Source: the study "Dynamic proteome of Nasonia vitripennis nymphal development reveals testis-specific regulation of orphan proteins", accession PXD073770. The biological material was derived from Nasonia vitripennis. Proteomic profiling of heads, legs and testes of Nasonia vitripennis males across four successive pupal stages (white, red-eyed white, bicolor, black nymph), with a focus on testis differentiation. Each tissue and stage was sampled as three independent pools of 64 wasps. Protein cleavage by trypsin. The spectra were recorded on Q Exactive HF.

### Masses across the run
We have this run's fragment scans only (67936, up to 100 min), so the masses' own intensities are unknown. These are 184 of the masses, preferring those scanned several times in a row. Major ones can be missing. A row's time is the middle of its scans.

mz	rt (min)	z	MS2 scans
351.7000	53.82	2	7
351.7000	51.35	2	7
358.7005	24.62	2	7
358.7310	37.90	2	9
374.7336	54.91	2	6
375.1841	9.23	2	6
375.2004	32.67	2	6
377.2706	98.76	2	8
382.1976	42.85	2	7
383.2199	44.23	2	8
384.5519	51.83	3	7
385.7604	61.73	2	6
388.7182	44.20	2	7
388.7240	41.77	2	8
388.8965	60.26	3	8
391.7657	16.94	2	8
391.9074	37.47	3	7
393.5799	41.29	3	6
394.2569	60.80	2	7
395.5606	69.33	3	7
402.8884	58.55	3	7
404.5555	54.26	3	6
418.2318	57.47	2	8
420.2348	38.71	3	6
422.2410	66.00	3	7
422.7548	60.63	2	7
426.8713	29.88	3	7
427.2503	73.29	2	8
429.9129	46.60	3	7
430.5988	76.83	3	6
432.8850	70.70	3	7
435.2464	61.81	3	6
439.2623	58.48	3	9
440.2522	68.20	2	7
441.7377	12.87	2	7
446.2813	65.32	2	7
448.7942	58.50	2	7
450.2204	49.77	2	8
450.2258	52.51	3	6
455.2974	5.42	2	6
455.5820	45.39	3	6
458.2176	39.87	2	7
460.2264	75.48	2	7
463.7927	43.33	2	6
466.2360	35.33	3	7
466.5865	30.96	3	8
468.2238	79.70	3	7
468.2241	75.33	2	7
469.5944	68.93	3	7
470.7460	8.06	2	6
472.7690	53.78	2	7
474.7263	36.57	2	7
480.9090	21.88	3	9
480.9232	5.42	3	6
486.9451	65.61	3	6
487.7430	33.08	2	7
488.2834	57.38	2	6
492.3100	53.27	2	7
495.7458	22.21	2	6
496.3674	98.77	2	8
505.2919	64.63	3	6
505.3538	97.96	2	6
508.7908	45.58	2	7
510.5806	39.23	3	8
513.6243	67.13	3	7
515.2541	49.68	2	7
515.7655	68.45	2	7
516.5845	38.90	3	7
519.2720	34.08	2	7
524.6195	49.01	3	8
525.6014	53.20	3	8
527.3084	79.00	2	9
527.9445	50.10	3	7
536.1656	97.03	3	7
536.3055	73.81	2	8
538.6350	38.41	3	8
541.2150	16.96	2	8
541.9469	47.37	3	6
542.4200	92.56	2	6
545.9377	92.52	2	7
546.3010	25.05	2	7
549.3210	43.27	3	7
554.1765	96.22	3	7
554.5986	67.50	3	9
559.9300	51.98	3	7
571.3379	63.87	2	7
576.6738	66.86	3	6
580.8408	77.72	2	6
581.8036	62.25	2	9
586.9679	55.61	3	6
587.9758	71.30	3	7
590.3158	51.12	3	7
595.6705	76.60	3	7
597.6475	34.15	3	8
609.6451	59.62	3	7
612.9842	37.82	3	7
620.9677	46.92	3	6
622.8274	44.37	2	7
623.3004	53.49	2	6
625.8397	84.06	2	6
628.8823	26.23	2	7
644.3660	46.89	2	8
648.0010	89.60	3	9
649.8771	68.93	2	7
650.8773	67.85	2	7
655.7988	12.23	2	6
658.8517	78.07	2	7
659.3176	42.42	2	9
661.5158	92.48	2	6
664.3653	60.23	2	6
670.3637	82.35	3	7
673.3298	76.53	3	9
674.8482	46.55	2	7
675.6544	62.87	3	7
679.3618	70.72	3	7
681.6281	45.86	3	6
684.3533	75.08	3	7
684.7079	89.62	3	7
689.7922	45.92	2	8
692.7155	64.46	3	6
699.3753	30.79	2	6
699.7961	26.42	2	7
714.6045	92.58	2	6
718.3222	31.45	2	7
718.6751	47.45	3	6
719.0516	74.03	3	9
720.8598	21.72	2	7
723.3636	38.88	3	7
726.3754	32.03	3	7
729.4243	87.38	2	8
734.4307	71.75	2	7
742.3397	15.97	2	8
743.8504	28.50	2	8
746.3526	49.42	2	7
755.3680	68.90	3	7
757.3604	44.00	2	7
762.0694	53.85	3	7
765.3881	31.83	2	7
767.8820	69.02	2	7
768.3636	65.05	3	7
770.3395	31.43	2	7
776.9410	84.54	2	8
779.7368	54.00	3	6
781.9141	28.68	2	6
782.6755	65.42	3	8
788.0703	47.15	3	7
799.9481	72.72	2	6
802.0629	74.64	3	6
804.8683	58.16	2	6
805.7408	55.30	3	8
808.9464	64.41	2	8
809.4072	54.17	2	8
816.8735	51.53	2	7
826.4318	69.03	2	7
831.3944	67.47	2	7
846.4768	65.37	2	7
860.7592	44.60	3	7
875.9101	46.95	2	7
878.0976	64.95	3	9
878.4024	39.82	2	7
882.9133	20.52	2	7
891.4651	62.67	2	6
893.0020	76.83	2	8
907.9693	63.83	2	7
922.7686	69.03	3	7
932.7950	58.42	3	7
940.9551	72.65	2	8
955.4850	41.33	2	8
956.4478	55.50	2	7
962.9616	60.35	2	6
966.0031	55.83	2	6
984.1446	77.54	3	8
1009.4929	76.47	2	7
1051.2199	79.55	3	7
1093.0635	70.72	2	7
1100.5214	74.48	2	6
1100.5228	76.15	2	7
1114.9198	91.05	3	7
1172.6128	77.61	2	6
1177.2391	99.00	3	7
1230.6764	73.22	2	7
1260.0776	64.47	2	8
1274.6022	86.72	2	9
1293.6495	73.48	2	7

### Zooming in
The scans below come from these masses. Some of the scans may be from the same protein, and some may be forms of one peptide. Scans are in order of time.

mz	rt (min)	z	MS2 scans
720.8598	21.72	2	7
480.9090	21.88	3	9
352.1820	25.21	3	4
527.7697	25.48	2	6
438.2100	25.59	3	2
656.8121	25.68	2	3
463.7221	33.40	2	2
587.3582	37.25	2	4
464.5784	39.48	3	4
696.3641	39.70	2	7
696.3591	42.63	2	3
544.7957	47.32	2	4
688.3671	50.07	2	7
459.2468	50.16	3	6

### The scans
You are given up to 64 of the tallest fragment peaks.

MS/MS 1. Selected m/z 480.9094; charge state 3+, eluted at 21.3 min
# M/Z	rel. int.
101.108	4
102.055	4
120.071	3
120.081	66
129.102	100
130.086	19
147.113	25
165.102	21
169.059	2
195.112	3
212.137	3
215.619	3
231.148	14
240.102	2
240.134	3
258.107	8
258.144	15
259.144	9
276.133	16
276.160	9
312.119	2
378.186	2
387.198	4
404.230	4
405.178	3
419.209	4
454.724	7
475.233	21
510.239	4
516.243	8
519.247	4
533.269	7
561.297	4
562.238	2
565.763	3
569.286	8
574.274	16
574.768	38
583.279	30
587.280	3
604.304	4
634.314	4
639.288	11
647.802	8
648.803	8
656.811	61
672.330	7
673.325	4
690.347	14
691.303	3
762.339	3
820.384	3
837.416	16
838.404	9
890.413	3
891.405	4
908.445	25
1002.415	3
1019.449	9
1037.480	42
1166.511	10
Peptide call: KFQEAFEREEK
Match probability: 99%
What each peak is:
101.108  a1
102.055  immonium E
120.081  immonium F
129.102  y1-H2O
130.086  y1-NH3
147.113  y1
258.107  QE internal
258.144  y2-H2O
259.144  b2-NH3
276.133  FQ internal
276.160  y2
387.198  b3-NH3
404.230  b3
405.178  FQE internal
419.209  y6²⁺
454.724  y7²⁺
475.233  p-NH3³⁺
510.239  y8-H2O²⁺
516.243  b4-NH3
519.247  y8²⁺
533.269  b4
561.297  y4
574.274  b9-H2O²⁺
574.768  b9-NH3²⁺
583.279  b9²⁺
587.280  b5-NH3
604.304  b5
639.288  b10-NH3²⁺
647.802  b10²⁺
656.811  y10²⁺
672.330  y5-H2O
673.325  y5-NH3
690.347  y5
820.384  y6-NH3
837.416  y6
891.405  y7-NH3
908.445  y7
1037.480  y8

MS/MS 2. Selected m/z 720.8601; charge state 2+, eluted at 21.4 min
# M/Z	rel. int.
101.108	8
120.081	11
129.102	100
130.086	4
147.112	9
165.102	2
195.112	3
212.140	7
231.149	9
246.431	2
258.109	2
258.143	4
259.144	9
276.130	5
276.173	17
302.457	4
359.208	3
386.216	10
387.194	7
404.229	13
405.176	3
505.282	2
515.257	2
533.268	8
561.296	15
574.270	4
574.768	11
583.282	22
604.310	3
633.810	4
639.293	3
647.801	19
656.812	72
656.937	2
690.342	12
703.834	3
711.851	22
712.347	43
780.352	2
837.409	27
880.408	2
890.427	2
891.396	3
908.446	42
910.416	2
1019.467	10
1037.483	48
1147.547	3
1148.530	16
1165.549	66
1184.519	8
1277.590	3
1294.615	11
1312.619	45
Same neutral mass as scan 1, at another charge and at about the same time. Recurring here: that scan's b10²⁺, y1, y4, y5, y6, y7, y8 and y10²⁺.
Peptide call: KFQEAFEREEK
Match probability: 99%
What each peak is:
101.108  a1
120.081  immonium F
129.102  y1-H2O
130.086  y1-NH3
147.112  y1
258.109  QE internal
258.143  y2-H2O
259.144  b2-NH3
276.173  b2
386.216  b3-H2O
387.194  y3-H2O
404.229  b3
405.176  FQE internal
515.257  b4-H2O
533.268  b4
561.296  y4
574.270  b9-H2O²⁺
574.768  b9-NH3²⁺
583.282  b9²⁺
604.310  b5
639.293  b10-NH3²⁺
647.801  b10²⁺
656.812  y10²⁺
690.342  y5
711.851  p-H2O²⁺
712.347  p-NH3²⁺
837.409  y6
880.408  b7
890.427  y7-H2O
908.446  y7
1019.467  y8-H2O
1037.483  y8
1147.547  b9-H2O
1148.530  b9-NH3
1165.549  b9
1277.590  b10-NH3
1294.615  b10
1312.619  y10

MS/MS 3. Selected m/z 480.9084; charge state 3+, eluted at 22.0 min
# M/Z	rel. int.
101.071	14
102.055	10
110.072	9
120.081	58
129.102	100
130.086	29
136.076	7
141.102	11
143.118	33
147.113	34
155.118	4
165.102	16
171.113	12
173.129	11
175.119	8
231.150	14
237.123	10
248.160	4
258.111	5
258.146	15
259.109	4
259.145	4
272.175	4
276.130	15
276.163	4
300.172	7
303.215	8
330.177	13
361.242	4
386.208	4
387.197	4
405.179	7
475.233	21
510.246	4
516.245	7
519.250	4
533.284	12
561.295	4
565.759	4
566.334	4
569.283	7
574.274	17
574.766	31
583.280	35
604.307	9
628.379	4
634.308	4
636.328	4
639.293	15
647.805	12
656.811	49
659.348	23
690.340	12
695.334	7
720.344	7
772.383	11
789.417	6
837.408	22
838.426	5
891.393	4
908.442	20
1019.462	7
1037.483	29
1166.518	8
The same neutral mass as scan 2, at another charge. Recurring here: that scan's b10²⁺, y1, y4, y5, y6, y7, y8 and y10²⁺.
Peptide call: KFQEAFEREEK
Match probability: 99%
What each peak is:
101.071  immonium Q
102.055  immonium E
120.081  immonium F
129.102  y1-H2O
130.086  y1-NH3
147.113  y1
258.146  y2-H2O
259.145  b2-NH3
387.197  b3-NH3
405.179  FQE internal
475.233  p-NH3³⁺
510.246  b8-NH3²⁺
516.245  b4-NH3
519.250  y8²⁺
561.295  y4
574.274  b9-H2O²⁺
574.766  b9-NH3²⁺
583.280  b9²⁺
604.307  b5
639.293  b10-NH3²⁺
647.805  b10²⁺
656.811  y10²⁺
690.340  y5
837.408  y6
908.442  y7
1037.483  y8

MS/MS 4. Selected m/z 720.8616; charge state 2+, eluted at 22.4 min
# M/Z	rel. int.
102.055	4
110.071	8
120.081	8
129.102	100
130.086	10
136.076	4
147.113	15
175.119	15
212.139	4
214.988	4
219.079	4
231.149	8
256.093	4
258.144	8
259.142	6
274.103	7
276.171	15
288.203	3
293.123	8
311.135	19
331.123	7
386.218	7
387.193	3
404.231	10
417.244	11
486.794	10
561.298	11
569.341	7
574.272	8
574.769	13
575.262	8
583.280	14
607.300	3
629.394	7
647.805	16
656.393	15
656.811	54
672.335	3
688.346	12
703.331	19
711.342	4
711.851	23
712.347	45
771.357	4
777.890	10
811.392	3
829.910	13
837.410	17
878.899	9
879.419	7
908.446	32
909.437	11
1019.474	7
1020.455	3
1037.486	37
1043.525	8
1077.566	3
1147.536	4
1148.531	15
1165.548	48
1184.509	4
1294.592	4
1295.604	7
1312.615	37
Same neutral mass as scan 1, in a different charge state. Shared peaks include scan 1's b9²⁺, b10²⁺, y1, y4, y6, y7, y8 and y10²⁺.
Peptide call: KFQEAFEREEK
Match probability: 99%
What each peak is:
102.055  immonium E
120.081  immonium F
129.102  y1-H2O
130.086  y1-NH3
147.113  y1
258.144  y2-H2O
259.142  b2-NH3
276.171  b2
386.218  b3-H2O
404.231  b3
561.298  y4
574.272  b9-H2O²⁺
574.769  b9-NH3²⁺
583.280  b9²⁺
647.805  b10²⁺
656.811  y10²⁺
672.335  y5-H2O
711.851  p-H2O²⁺
712.347  p-NH3²⁺
837.410  y6
908.446  y7
1019.474  y8-H2O
1020.455  y8-NH3
1037.486  y8
1147.536  b9-H2O
1148.531  b9-NH3
1165.548  b9
1294.592  b10
1295.604  y10-NH3
1312.615  y10

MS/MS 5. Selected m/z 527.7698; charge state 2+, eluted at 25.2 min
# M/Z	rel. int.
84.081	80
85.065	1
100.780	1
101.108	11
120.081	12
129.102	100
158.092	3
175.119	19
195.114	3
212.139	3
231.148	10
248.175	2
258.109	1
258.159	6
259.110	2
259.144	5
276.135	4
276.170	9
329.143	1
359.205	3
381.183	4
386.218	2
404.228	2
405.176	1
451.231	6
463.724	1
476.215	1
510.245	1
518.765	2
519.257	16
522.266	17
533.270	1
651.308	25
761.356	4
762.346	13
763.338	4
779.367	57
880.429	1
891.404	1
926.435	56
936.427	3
Relative to scan 3, this peptide measures about 386.18 Da lighter. Moved by the same mass, divided by the ion's charge: that scan's y4 to 175.119 (y1 here), y6 to 451.231 (y3 here), y7 to 522.266 (y4 here), y8 to 651.308 (y5 here), y10²⁺ to 463.724 (y7²⁺ here).
Peptide call: KFQEAFER
Match probability: 99%
What each peak is:
84.081  immonium K-NH3
101.108  a1
120.081  immonium F
158.092  y1-NH3
175.119  y1
248.175  a2
258.109  QE internal
258.159  b2-H2O
259.144  b2-NH3
276.135  FQ internal
276.170  b2
329.143  QEA internal
381.183  y6-H2O²⁺
386.218  b3-H2O
404.228  b3
405.176  FQE internal
451.231  y3
463.724  y7²⁺
476.215  FQEA internal
518.765  p-H2O²⁺
519.257  p-NH3²⁺
522.266  y4
533.270  b4
651.308  y5
761.356  y6-H2O
762.346  y6-NH3
779.367  y6
926.435  y7

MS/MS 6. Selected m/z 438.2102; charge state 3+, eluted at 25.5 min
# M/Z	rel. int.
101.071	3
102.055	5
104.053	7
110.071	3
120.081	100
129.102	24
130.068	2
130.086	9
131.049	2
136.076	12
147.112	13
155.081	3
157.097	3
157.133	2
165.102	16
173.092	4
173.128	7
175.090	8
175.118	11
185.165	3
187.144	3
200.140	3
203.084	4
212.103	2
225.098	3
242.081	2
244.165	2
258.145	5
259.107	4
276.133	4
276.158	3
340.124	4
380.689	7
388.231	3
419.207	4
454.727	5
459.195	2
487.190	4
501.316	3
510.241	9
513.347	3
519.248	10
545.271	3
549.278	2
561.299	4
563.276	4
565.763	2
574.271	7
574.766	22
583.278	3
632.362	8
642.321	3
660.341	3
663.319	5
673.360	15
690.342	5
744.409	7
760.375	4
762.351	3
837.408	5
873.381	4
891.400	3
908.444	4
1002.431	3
Relative to scan 3, the neutral mass is about 128.09 Da lighter. Recurring here: scan 3's y1, y4, y5 and y6.
Peptide call: FQEAFEREEK
Match probability: 99%
What each peak is:
101.071  immonium Q
102.055  immonium E
120.081  immonium F
129.102  y1-H2O
130.068  y2-NH3²⁺
130.086  y1-NH3
147.112  y1
258.145  y2-H2O
259.107  b2-NH3
276.133  b2
276.158  y2
419.207  y6²⁺
454.727  y7²⁺
561.299  y4
574.271  y9-H2O²⁺
574.766  y9-NH3²⁺
583.278  y9²⁺
690.342  y5
837.408  y6
891.400  b7-NH3

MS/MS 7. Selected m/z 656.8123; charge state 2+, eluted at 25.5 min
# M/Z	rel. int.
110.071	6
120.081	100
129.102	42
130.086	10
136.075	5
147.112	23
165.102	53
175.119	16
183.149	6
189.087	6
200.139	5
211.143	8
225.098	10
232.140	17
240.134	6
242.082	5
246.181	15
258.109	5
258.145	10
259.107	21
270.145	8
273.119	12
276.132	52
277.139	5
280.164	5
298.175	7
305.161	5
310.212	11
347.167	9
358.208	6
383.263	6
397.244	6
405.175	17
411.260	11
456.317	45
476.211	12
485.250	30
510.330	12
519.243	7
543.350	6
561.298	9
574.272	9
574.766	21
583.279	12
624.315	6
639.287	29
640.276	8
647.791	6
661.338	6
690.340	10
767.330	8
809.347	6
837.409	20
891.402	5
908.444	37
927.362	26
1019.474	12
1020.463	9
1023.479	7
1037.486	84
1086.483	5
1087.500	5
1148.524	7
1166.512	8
The same neutral mass as scan 6, at another charge and at about the same time. Recurring here: scan 6's b2, y1, y4, y5, y6 and y9²⁺.
Peptide call: FQEAFEREEK
Match probability: 99%
What each peak is:
120.081  immonium F
129.102  y1-H2O
130.086  y1-NH3
147.112  y1
258.109  QE internal
258.145  y2-H2O
259.107  b2-NH3
276.132  b2
405.175  b3
476.211  b4
519.243  b8²⁺
561.298  y4
574.272  y9-H2O²⁺
574.766  y9-NH3²⁺
583.279  y9²⁺
690.340  y5
837.409  y6
891.402  b7-NH3
1019.474  b8-H2O
1020.463  y8-NH3
1037.486  b8
1148.524  y9-NH3
1166.512  b9

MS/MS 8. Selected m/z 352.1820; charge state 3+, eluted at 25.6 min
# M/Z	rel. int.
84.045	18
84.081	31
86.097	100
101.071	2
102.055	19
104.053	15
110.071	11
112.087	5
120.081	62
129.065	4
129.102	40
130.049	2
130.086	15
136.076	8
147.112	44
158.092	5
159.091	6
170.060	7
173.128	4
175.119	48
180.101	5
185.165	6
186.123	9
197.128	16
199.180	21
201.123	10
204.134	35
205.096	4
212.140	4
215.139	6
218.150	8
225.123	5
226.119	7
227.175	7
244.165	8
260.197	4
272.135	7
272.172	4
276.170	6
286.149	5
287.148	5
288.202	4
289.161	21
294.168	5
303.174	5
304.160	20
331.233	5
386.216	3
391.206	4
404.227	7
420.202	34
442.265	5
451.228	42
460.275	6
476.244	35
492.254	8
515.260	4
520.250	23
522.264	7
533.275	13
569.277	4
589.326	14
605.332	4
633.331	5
Same neutral mass as scan 5, at another charge and at about the same time. The peaks in common include that scan's b2, b3, b4, y1, y3 and y4.
Peptide call: KFQEAFER
Match probability: 99%
What each peak is:
84.045  immonium E-H2O
84.081  immonium K-NH3
101.071  immonium Q
102.055  immonium E
112.087  immonium R-NH3
120.081  immonium F
158.092  y1-NH3
175.119  y1
226.119  y3²⁺
276.170  b2
286.149  y2-H2O
304.160  y2
386.216  b3-H2O
404.227  b3
451.228  y3
515.260  b4-H2O
522.264  y4
533.275  b4
Another precursor seems to contribute: FRSELMNR [z=3] - y2 289.161, b3 391.206, y3 420.202, b4 520.250, b5 633.331

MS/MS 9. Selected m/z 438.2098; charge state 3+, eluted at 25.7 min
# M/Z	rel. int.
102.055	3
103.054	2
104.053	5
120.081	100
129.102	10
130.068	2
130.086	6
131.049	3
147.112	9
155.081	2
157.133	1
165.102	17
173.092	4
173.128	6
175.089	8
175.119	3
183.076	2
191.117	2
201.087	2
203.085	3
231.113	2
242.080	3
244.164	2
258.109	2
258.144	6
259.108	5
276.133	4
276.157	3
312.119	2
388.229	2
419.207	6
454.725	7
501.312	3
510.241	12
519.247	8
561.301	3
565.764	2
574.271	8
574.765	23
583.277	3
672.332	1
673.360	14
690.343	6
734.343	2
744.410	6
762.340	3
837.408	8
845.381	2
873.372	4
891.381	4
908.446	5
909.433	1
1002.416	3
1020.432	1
Same precursor as scan 6 and at about the same time. Recurring here: scan 6's b2, y1, y2, y4, y5, y6, y6²⁺ and y9²⁺.
Peptide call: FQEAFEREEK
Match probability: 99%
What each peak is:
102.055  immonium E
120.081  immonium F
129.102  y1-H2O
130.068  y2-NH3²⁺
130.086  y1-NH3
147.112  y1
173.092  EA-CO internal
183.076  EA-H2O internal
201.087  EA internal
258.109  QE internal
258.144  y2-H2O
259.108  b2-NH3
276.133  b2
276.157  y2
419.207  y6²⁺
454.725  b7²⁺
510.241  b8-H2O²⁺
519.247  b8²⁺
561.301  y4
574.271  y9-H2O²⁺
574.765  b9-H2O²⁺
583.277  y9²⁺
672.332  y5-H2O
690.343  y5
837.408  y6
908.446  y7
1020.432  b8-NH3

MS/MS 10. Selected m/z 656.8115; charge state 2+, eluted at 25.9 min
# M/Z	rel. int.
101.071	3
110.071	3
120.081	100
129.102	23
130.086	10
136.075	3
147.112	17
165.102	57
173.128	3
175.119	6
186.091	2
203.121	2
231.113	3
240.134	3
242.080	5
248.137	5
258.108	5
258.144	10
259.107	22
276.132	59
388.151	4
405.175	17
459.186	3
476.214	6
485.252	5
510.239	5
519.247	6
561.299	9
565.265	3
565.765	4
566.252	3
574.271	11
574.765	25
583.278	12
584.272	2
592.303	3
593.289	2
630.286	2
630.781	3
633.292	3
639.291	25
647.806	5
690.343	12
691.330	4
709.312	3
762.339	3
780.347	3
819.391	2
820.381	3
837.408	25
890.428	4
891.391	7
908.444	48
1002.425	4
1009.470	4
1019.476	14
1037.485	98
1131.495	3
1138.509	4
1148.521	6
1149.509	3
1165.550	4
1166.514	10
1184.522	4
The same neutral mass as scan 6, in a different charge state and at about the same time. Shared peaks include that scan's b2, y1, y4, y5, y6 and y9²⁺.
Peptide call: FQEAFEREEK
Match probability: 99%
What each peak is:
101.071  immonium Q
120.081  immonium F
129.102  y1-H2O
130.086  y1-NH3
147.112  y1
248.137  a2
258.108  QE internal
258.144  y2-H2O
259.107  b2-NH3
276.132  b2
388.151  b3-NH3
405.175  b3
459.186  b4-NH3
476.214  b4
510.239  b8-H2O²⁺
519.247  b8²⁺
561.299  y4
574.271  y9-H2O²⁺
574.765  b9-H2O²⁺
583.278  y9²⁺
647.806  p-H2O²⁺
690.343  y5
819.391  y6-H2O
820.381  y6-NH3
837.408  y6
890.428  b7-H2O
891.391  b7-NH3
908.444  b7
1009.470  a8
1019.476  b8-H2O
1037.485  b8
1148.521  b9-H2O
1165.550  y9
1166.514  b9

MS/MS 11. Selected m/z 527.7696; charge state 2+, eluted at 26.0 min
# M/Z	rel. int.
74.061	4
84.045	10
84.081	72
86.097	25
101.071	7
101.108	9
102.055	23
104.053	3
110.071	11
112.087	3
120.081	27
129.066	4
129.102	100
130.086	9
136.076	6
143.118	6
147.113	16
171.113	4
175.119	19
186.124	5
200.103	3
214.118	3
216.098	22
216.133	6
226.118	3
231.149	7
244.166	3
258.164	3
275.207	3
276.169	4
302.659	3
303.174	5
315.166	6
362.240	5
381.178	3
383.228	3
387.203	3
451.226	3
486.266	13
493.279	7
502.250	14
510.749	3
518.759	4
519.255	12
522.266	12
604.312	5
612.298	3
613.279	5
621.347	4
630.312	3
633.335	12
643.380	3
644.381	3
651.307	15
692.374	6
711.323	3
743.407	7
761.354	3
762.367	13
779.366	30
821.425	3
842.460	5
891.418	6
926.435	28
Same precursor as scan 5. The peaks in common include that scan's b2, y1, y3, y4, y5, y6 and y7.
Peptide call: KFQEAFER
Match probability: 99%
What each peak is:
84.045  immonium E-H2O
84.081  immonium K-NH3
101.071  immonium Q
101.108  a1
102.055  immonium E
112.087  immonium R-NH3
120.081  immonium F
175.119  y1
258.164  b2-H2O
276.169  b2
302.659  b5²⁺
381.178  y6-H2O²⁺
387.203  b3-NH3
451.226  y3
518.759  p-H2O²⁺
519.255  p-NH3²⁺
522.266  y4
604.312  b5
651.307  y5
761.354  y6-H2O
779.366  y6
926.435  y7

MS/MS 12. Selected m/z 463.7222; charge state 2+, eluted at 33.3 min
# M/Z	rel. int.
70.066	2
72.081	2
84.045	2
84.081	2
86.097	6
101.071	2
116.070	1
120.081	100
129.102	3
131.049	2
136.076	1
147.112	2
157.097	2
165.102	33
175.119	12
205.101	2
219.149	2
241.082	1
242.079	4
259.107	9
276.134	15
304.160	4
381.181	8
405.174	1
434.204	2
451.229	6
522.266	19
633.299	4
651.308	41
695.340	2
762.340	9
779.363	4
Against scan 8, this peptide measures about 128.09 Da lighter. Recurring here: scan 8's y1, y2, y3 and y4. Moved by the same mass: scan 8's b3 to 276.134 (b2 here), b4 to 405.174 (b3 here).
Peptide call: FQEAFER
Match probability: 99%
What each peak is:
84.045  immonium E-H2O
101.071  immonium Q
120.081  immonium F
175.119  y1
259.107  b2-NH3
276.134  b2
304.160  y2
381.181  y6-H2O²⁺
405.174  b3
434.204  y3-NH3
451.229  y3
522.266  y4
633.299  y5-H2O
651.308  y5
762.340  y6-NH3
779.363  y6

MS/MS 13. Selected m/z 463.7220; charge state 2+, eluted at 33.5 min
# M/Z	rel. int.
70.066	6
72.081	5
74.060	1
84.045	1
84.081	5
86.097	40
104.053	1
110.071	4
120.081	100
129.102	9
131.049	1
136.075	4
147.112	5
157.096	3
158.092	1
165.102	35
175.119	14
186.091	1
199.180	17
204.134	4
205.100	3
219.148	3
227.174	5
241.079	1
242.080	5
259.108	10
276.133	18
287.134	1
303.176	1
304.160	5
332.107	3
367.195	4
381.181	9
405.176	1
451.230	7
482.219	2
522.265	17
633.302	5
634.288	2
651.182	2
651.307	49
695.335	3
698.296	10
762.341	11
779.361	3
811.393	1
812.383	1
Same precursor as scan 12 and at about the same time. Shared peaks include scan 12's b2, b3, y1, y2, y3, y4, y5 and y6.
Peptide call: FQEAFER
Match probability: 99%
What each peak is:
84.045  immonium E-H2O
120.081  immonium F
158.092  y1-NH3
175.119  y1
259.108  b2-NH3
276.133  b2
287.134  y2-NH3
304.160  y2
381.181  y6-H2O²⁺
405.176  b3
451.230  y3
522.265  y4
633.302  y5-H2O
651.307  y5
762.341  y6-NH3
779.361  y6

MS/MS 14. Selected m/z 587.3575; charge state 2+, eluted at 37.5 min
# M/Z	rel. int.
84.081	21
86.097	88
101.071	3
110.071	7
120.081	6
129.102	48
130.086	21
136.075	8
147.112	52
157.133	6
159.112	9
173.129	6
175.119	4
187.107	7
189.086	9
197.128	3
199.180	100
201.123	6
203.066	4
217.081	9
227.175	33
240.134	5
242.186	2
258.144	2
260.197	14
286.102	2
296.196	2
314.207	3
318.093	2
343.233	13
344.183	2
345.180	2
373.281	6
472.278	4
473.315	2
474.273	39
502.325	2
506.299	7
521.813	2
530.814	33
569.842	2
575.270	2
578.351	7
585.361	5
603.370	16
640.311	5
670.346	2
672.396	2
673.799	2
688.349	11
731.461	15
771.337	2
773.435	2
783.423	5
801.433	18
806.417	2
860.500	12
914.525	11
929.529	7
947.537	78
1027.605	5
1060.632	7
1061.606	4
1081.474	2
Peptide call: LLSEKTELLK
Match probability: 99%
What each peak is:
84.081  immonium K-NH3
86.097  immonium L/I
129.102  y1-H2O
130.086  y1-NH3
147.112  y1
173.129  LS-CO internal
189.086  SE-CO internal
199.180  a2
201.123  LS internal
217.081  SE internal
227.175  b2
240.134  EK-H2O internal
242.186  y2-H2O
258.144  EK internal
260.197  y2
296.196  b3-H2O
314.207  b3
344.183  TEL internal
373.281  y3
472.278  KTEL internal
474.273  y8²⁺
502.325  y4
521.813  y9-H2O²⁺
530.814  y9²⁺
578.351  p-H2O²⁺
585.361  y5-H2O
603.370  y5
672.396  b6
731.461  y6
773.435  a7
783.423  b7-H2O
801.433  b7
860.500  y7
914.525  b8
929.529  y8-H2O
947.537  y8
1027.605  b9
1060.632  y9

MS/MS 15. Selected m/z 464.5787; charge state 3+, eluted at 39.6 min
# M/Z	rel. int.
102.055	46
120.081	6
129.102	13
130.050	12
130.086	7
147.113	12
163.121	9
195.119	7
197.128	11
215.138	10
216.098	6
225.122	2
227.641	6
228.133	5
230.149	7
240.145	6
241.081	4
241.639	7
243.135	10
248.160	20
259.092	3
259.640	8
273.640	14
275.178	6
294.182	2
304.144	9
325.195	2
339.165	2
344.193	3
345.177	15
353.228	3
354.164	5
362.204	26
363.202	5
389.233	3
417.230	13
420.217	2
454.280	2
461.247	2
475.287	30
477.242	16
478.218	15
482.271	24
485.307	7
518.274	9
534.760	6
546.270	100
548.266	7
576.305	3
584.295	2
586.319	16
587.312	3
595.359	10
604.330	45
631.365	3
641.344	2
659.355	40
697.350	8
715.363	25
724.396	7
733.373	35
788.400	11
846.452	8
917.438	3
Peptide call: M(+15.99)RIELEELNTK
Match probability: 99%
What each peak is:
102.055  immonium E
129.102  y1-H2O
130.086  y1-NH3
147.113  y1
215.138  IE-CO internal
216.098  NT internal
225.122  IE-H2O internal
228.133  LN internal
230.149  y2-H2O
240.145  b2-CH4SO
241.081  EE-H2O internal
243.135  IE internal
248.160  y2
259.092  EE internal
273.640  b4²⁺
304.144  b2
344.193  y3-H2O
345.177  y3-NH3
353.228  b3-CH4SO
362.204  y3
389.233  a3
417.230  b3
475.287  y4
482.271  b4-CH4SO
518.274  a4
546.270  b4
586.319  y5-H2O
595.359  b5-CH4SO
604.330  y5
641.344  b5-H2O
659.355  b5
715.363  y6-H2O
724.396  b6-CH4SO
733.373  y6
788.400  b6
846.452  y7
917.438  b7

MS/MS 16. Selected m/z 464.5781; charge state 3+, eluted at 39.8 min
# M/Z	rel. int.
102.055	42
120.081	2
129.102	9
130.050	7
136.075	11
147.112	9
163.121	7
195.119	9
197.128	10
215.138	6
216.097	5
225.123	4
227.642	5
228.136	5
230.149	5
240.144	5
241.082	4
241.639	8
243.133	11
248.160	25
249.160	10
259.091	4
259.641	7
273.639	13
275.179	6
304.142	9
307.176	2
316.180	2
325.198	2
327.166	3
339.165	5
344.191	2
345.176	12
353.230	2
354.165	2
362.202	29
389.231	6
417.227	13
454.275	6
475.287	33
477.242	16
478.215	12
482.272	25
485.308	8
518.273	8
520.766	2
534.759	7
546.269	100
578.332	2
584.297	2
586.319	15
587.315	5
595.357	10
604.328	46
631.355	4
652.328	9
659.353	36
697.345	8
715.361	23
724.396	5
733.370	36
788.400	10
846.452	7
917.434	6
Same precursor as scan 15 and at about the same time. Recurring here: scan 15's b7, y1, y2, y3, y4, y5, y6 and y7.
Peptide call: M(+15.99)RIELEELNTK
Match probability: 99%
What each peak is:
102.055  immonium E
129.102  y1-H2O
147.112  y1
215.138  IE-CO internal
216.097  NT internal
225.123  IE-H2O internal
228.136  LN internal
230.149  y2-H2O
240.144  b2-CH4SO
241.082  EE-H2O internal
243.133  IE internal
248.160  y2
259.091  EE internal
273.639  b4²⁺
304.142  b2
344.191  y3-H2O
345.176  y3-NH3
353.230  b3-CH4SO
362.202  y3
389.231  a3
417.227  b3
475.287  y4
482.272  b4-CH4SO
518.273  a4
546.269  b4
586.319  y5-H2O
595.357  b5-CH4SO
604.328  y5
631.355  a5
659.353  b5
715.361  y6-H2O
724.396  b6-CH4SO
733.370  y6
788.400  b6
846.452  y7
917.434  b7

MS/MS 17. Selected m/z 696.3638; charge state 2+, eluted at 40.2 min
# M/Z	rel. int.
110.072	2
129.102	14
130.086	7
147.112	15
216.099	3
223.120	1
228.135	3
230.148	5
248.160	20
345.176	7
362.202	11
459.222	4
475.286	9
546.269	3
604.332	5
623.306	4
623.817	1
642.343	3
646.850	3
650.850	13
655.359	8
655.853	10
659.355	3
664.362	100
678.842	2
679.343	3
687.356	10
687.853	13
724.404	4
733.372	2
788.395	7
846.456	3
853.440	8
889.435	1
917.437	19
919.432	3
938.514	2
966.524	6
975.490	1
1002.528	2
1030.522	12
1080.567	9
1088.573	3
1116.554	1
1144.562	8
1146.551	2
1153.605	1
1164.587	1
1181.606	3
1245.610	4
Same neutral mass as scan 16, at another charge. Shared peaks include scan 16's b7, y1, y2, y3, y4, y5, y6 and y7.
Peptide call: M(+15.99)RIELEELNTK
Match probability: 99%
What each peak is:
129.102  y1-H2O
130.086  y1-NH3
147.112  y1
216.099  NT internal
228.135  LN internal
230.148  y2-H2O
248.160  y2
345.176  y3-NH3
362.202  y3
459.222  b7²⁺
475.286  y4
546.269  b4
604.332  y5
623.306  b10²⁺
659.355  b5
664.362  p-CH4SO²⁺
687.356  p-H2O²⁺
687.853  p-NH3²⁺
733.372  y6
788.395  b6
846.456  y7
853.440  b7-CH4SO
917.437  b7
966.524  b8-CH4SO
975.490  y8
1002.528  a8
1030.522  b8
1080.567  b9-CH4SO
1088.573  y9
1144.562  b9
1181.606  b10-CH4SO
1245.610  b10

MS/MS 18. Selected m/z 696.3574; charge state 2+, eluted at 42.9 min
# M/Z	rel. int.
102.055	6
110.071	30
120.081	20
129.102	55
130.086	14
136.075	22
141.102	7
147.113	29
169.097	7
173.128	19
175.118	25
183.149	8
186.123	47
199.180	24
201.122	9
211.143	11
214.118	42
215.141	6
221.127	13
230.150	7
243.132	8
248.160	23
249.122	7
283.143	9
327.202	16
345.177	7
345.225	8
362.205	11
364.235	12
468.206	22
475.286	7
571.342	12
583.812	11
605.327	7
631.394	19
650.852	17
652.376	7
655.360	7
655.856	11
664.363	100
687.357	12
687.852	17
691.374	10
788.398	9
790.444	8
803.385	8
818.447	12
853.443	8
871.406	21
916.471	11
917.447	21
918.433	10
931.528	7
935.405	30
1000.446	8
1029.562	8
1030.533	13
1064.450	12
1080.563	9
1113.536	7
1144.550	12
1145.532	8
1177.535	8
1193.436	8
The same neutral mass as scan 16, at another charge, but 3 min later. The peaks in common include that scan's b6, b7, y1, y2, y3 and y4.
Peptide call: M(+15.99)RIELEELNTK
Match probability: 90%
What each peak is:
102.055  immonium E
129.102  y1-H2O
130.086  y1-NH3
147.113  y1
230.150  y2-H2O
248.160  y2
345.177  y3-NH3
362.205  y3
475.286  y4
664.363  p-CH4SO²⁺
687.357  p-H2O²⁺
687.852  p-NH3²⁺
788.398  b6
853.443  b7-CH4SO
917.447  b7
1030.533  b8
1080.563  b9-CH4SO
1144.550  b9
Another precursor seems to contribute: ILHLLGQEGPTSK [z=2] - b3 364.235, y8 803.385, y9 916.471, y10 1029.562

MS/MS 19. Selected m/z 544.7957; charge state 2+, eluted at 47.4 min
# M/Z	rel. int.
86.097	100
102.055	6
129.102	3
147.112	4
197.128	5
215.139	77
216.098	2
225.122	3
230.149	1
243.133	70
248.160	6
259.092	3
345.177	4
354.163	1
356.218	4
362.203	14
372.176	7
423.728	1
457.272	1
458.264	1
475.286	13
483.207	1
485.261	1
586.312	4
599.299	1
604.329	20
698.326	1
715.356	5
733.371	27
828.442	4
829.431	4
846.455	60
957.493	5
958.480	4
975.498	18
Against scan 18, this peptide measures about 303.12 Da lighter. Recurring here: that scan's y1, y2, y3 and y4.
Peptide call: IELEELNTK
Match probability: 99%
What each peak is:
86.097  immonium L/I
102.055  immonium E
129.102  y1-H2O
147.112  y1
215.139  a2
216.098  NT internal
225.122  b2-H2O
230.149  y2-H2O
243.133  b2
248.160  y2
259.092  EE internal
345.177  y3-NH3
354.163  ELE-H2O internal
356.218  b3
362.203  y3
372.176  ELE internal
423.728  y7²⁺
457.272  y4-H2O
458.264  y4-NH3
475.286  y4
485.261  b4
586.312  y5-H2O
604.329  y5
715.356  y6-H2O
733.371  y6
828.442  y7-H2O
829.431  y7-NH3
846.455  y7
957.493  y8-H2O
958.480  y8-NH3
975.498  y8

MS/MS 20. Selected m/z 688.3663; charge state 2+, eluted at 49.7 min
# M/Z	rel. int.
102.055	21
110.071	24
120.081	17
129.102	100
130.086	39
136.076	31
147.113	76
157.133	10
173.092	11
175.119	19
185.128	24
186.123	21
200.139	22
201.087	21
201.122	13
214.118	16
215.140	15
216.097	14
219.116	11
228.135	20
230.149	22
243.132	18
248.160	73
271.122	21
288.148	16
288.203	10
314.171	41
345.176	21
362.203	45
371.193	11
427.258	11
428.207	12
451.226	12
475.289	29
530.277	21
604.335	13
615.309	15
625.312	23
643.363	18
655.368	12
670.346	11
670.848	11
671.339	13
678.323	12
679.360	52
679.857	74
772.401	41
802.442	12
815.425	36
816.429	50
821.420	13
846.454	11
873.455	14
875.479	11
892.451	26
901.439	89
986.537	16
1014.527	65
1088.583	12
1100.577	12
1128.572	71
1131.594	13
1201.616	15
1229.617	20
Compared with scan 18, this peptide measures about 15.98 Da lighter. Shared peaks include scan 18's y1, y2, y3 and y4. Moved by the same mass: that scan's b6 to 772.401, b9 to 1128.572.
Peptide call: MRIELEELNTK
Match probability: 99%
What each peak is:
102.055  immonium E
129.102  y1-H2O
130.086  y1-NH3
147.113  y1
200.139  LN-CO internal
215.140  IE-CO internal
216.097  NT internal
228.135  LN internal
230.149  y2-H2O
243.132  IE internal
248.160  y2
271.122  b2-NH3
288.148  b2
345.176  y3-NH3
362.203  y3
451.226  b7²⁺
475.289  y4
530.277  b4
604.335  y5
615.309  b10²⁺
643.363  b5
679.360  p-H2O²⁺
679.857  p-NH3²⁺
772.401  b6
846.454  y7
873.455  a7
901.439  b7
986.537  a8
1014.527  b8
1088.583  y9
1100.577  a9
1128.572  b9
1201.616  a10
1229.617  b10

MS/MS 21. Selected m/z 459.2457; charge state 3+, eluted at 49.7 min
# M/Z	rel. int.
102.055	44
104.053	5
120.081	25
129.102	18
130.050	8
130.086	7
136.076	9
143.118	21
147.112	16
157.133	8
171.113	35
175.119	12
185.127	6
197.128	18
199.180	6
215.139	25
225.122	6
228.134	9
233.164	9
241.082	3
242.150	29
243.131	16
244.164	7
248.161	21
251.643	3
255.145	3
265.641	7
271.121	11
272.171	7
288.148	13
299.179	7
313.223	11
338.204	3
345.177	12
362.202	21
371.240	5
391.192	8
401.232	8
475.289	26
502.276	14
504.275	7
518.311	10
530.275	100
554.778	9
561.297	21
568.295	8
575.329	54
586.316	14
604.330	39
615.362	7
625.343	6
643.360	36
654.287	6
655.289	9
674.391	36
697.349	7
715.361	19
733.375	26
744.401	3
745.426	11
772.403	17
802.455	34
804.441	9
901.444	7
The same neutral mass as scan 20, at another charge and at about the same time. Recurring here: that scan's b5, b6, b7, y1, y2, y3, y4 and y5.
Peptide call: MRIELEELNTK
Match probability: 99%
What each peak is:
102.055  immonium E
104.053  immonium M
129.102  y1-H2O
130.086  y1-NH3
147.112  y1
228.134  LN internal
248.161  y2
265.641  b4²⁺
271.121  b2-NH3
288.148  b2
345.177  y3-NH3
362.202  y3
401.232  b3
475.289  y4
530.275  b4
586.316  y5-H2O
604.330  y5
615.362  a5
625.343  b5-H2O
643.360  b5
715.361  y6-H2O
733.375  y6
744.401  a6
772.403  b6
901.444  b7

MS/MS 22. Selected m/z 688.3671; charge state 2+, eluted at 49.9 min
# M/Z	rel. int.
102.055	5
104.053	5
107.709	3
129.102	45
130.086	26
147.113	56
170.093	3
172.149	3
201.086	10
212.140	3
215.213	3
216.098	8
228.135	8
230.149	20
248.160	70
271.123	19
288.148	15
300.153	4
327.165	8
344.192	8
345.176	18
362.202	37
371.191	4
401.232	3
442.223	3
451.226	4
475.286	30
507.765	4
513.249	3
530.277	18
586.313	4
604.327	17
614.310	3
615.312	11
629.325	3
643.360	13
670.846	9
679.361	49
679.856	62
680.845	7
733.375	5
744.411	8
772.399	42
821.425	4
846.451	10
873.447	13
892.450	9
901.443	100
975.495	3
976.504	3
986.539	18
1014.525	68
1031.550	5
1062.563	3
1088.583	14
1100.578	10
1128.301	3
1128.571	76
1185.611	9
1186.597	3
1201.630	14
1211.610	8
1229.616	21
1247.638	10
Same precursor as scan 20 and at about the same time. The peaks in common include that scan's b10²⁺, y1, y2, y3, y4, y5, y7 and y9.
Peptide call: MRIELEELNTK
Match probability: 99%
What each peak is:
102.055  immonium E
104.053  immonium M
129.102  y1-H2O
130.086  y1-NH3
147.113  y1
216.098  NT internal
228.135  LN internal
230.149  y2-H2O
248.160  y2
271.123  b2-NH3
288.148  b2
344.192  y3-H2O
345.176  y3-NH3
362.202  y3
401.232  b3
442.223  b7-H2O²⁺
451.226  b7²⁺
475.286  y4
507.765  b8²⁺
513.249  b4-NH3
530.277  b4
586.313  y5-H2O
604.327  y5
615.312  b10²⁺
643.360  b5
679.361  p-H2O²⁺
679.856  p-NH3²⁺
733.375  y6
744.411  a6
772.399  b6
846.451  y7
873.447  a7
901.443  b7
975.495  y8
976.504  y8 13C
1014.525  b8
1088.583  y9
1100.578  a9
1128.571  b9
1201.630  a10
1211.610  b10-H2O
1229.616  b10

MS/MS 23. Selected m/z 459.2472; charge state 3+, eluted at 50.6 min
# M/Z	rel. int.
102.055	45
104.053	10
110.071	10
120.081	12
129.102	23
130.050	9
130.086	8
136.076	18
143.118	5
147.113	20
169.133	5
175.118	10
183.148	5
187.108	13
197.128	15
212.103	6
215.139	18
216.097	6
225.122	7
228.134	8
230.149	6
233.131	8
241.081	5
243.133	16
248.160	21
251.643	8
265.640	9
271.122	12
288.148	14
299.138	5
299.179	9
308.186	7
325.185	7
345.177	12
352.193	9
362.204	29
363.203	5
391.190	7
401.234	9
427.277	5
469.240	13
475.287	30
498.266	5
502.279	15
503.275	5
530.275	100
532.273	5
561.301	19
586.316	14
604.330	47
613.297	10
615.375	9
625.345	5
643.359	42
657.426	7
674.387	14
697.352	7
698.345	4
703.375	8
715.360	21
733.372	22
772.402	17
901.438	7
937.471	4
Same neutral mass as scan 22, in a different charge state. Recurring here: scan 22's b6, b7, y1, y2, y3, y4, y5 and y6.
Peptide call: MRIELEELNTK
Match probability: 99%
What each peak is:
102.055  immonium E
104.053  immonium M
129.102  y1-H2O
130.086  y1-NH3
147.113  y1
215.139  IE-CO internal
216.097  NT internal
225.122  IE-H2O internal
228.134  LN internal
230.149  y2-H2O
243.133  IE internal
248.160  y2
265.640  b4²⁺
271.122  b2-NH3
288.148  b2
345.177  y3-NH3
362.204  y3
401.234  b3
475.287  y4
502.279  a4
530.275  b4
586.316  y5-H2O
604.330  y5
625.345  b5-H2O
643.359  b5
715.360  y6-H2O
733.372  y6
772.402  b6
901.438  b7

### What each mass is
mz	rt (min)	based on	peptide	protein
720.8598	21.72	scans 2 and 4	KFQEAFEREEK	Myosin heavy chain, muscle (A0A7M7QTN5)
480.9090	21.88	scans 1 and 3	KFQEAFEREEK	Myosin heavy chain, muscle (A0A7M7QTN5)
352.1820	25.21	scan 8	KFQEAFER	Myosin heavy chain, muscle (A0A7M7QTN5)
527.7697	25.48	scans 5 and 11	KFQEAFER	Myosin heavy chain, muscle (A0A7M7QTN5)
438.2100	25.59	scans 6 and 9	FQEAFEREEK	Myosin heavy chain, muscle (A0A7M7QTN5)
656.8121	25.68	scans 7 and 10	FQEAFEREEK	Myosin heavy chain, muscle (A0A7M7QTN5)
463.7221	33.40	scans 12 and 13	FQEAFER	Myosin heavy chain, muscle (A0A7M7QTN5)
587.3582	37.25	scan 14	LLSEKTELLK	Myosin heavy chain, muscle (A0A7M7QTN5)
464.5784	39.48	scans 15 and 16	M(+15.99)RIELEELNTK	Myosin heavy chain, muscle (A0A7M7QTN5)
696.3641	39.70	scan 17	M(+15.99)RIELEELNTK	Myosin heavy chain, muscle (A0A7M7QTN5)
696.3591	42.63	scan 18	M(+15.99)RIELEELNTK	Myosin heavy chain, muscle (A0A7M7QTN5)
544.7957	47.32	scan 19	IELEELNTK	Myosin heavy chain, muscle (A0A7M7QTN5)
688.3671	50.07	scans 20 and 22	MRIELEELNTK	Myosin heavy chain, muscle (A0A7M7QTN5)
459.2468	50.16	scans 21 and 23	MRIELEELNTK	Myosin heavy chain, muscle (A0A7M7QTN5)

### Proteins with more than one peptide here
- Scans 1, 2, 3, 4, 5, 6, 7, 8, 9, 10, 11, 12, 13, 14, 15, 16, 17, 18, 19, 20, 21, 22 and 23: 7 peptides of Myosin heavy chain, muscle (A0A7M7QTN5). These scans cover residues 860-891 of its 1965 residues.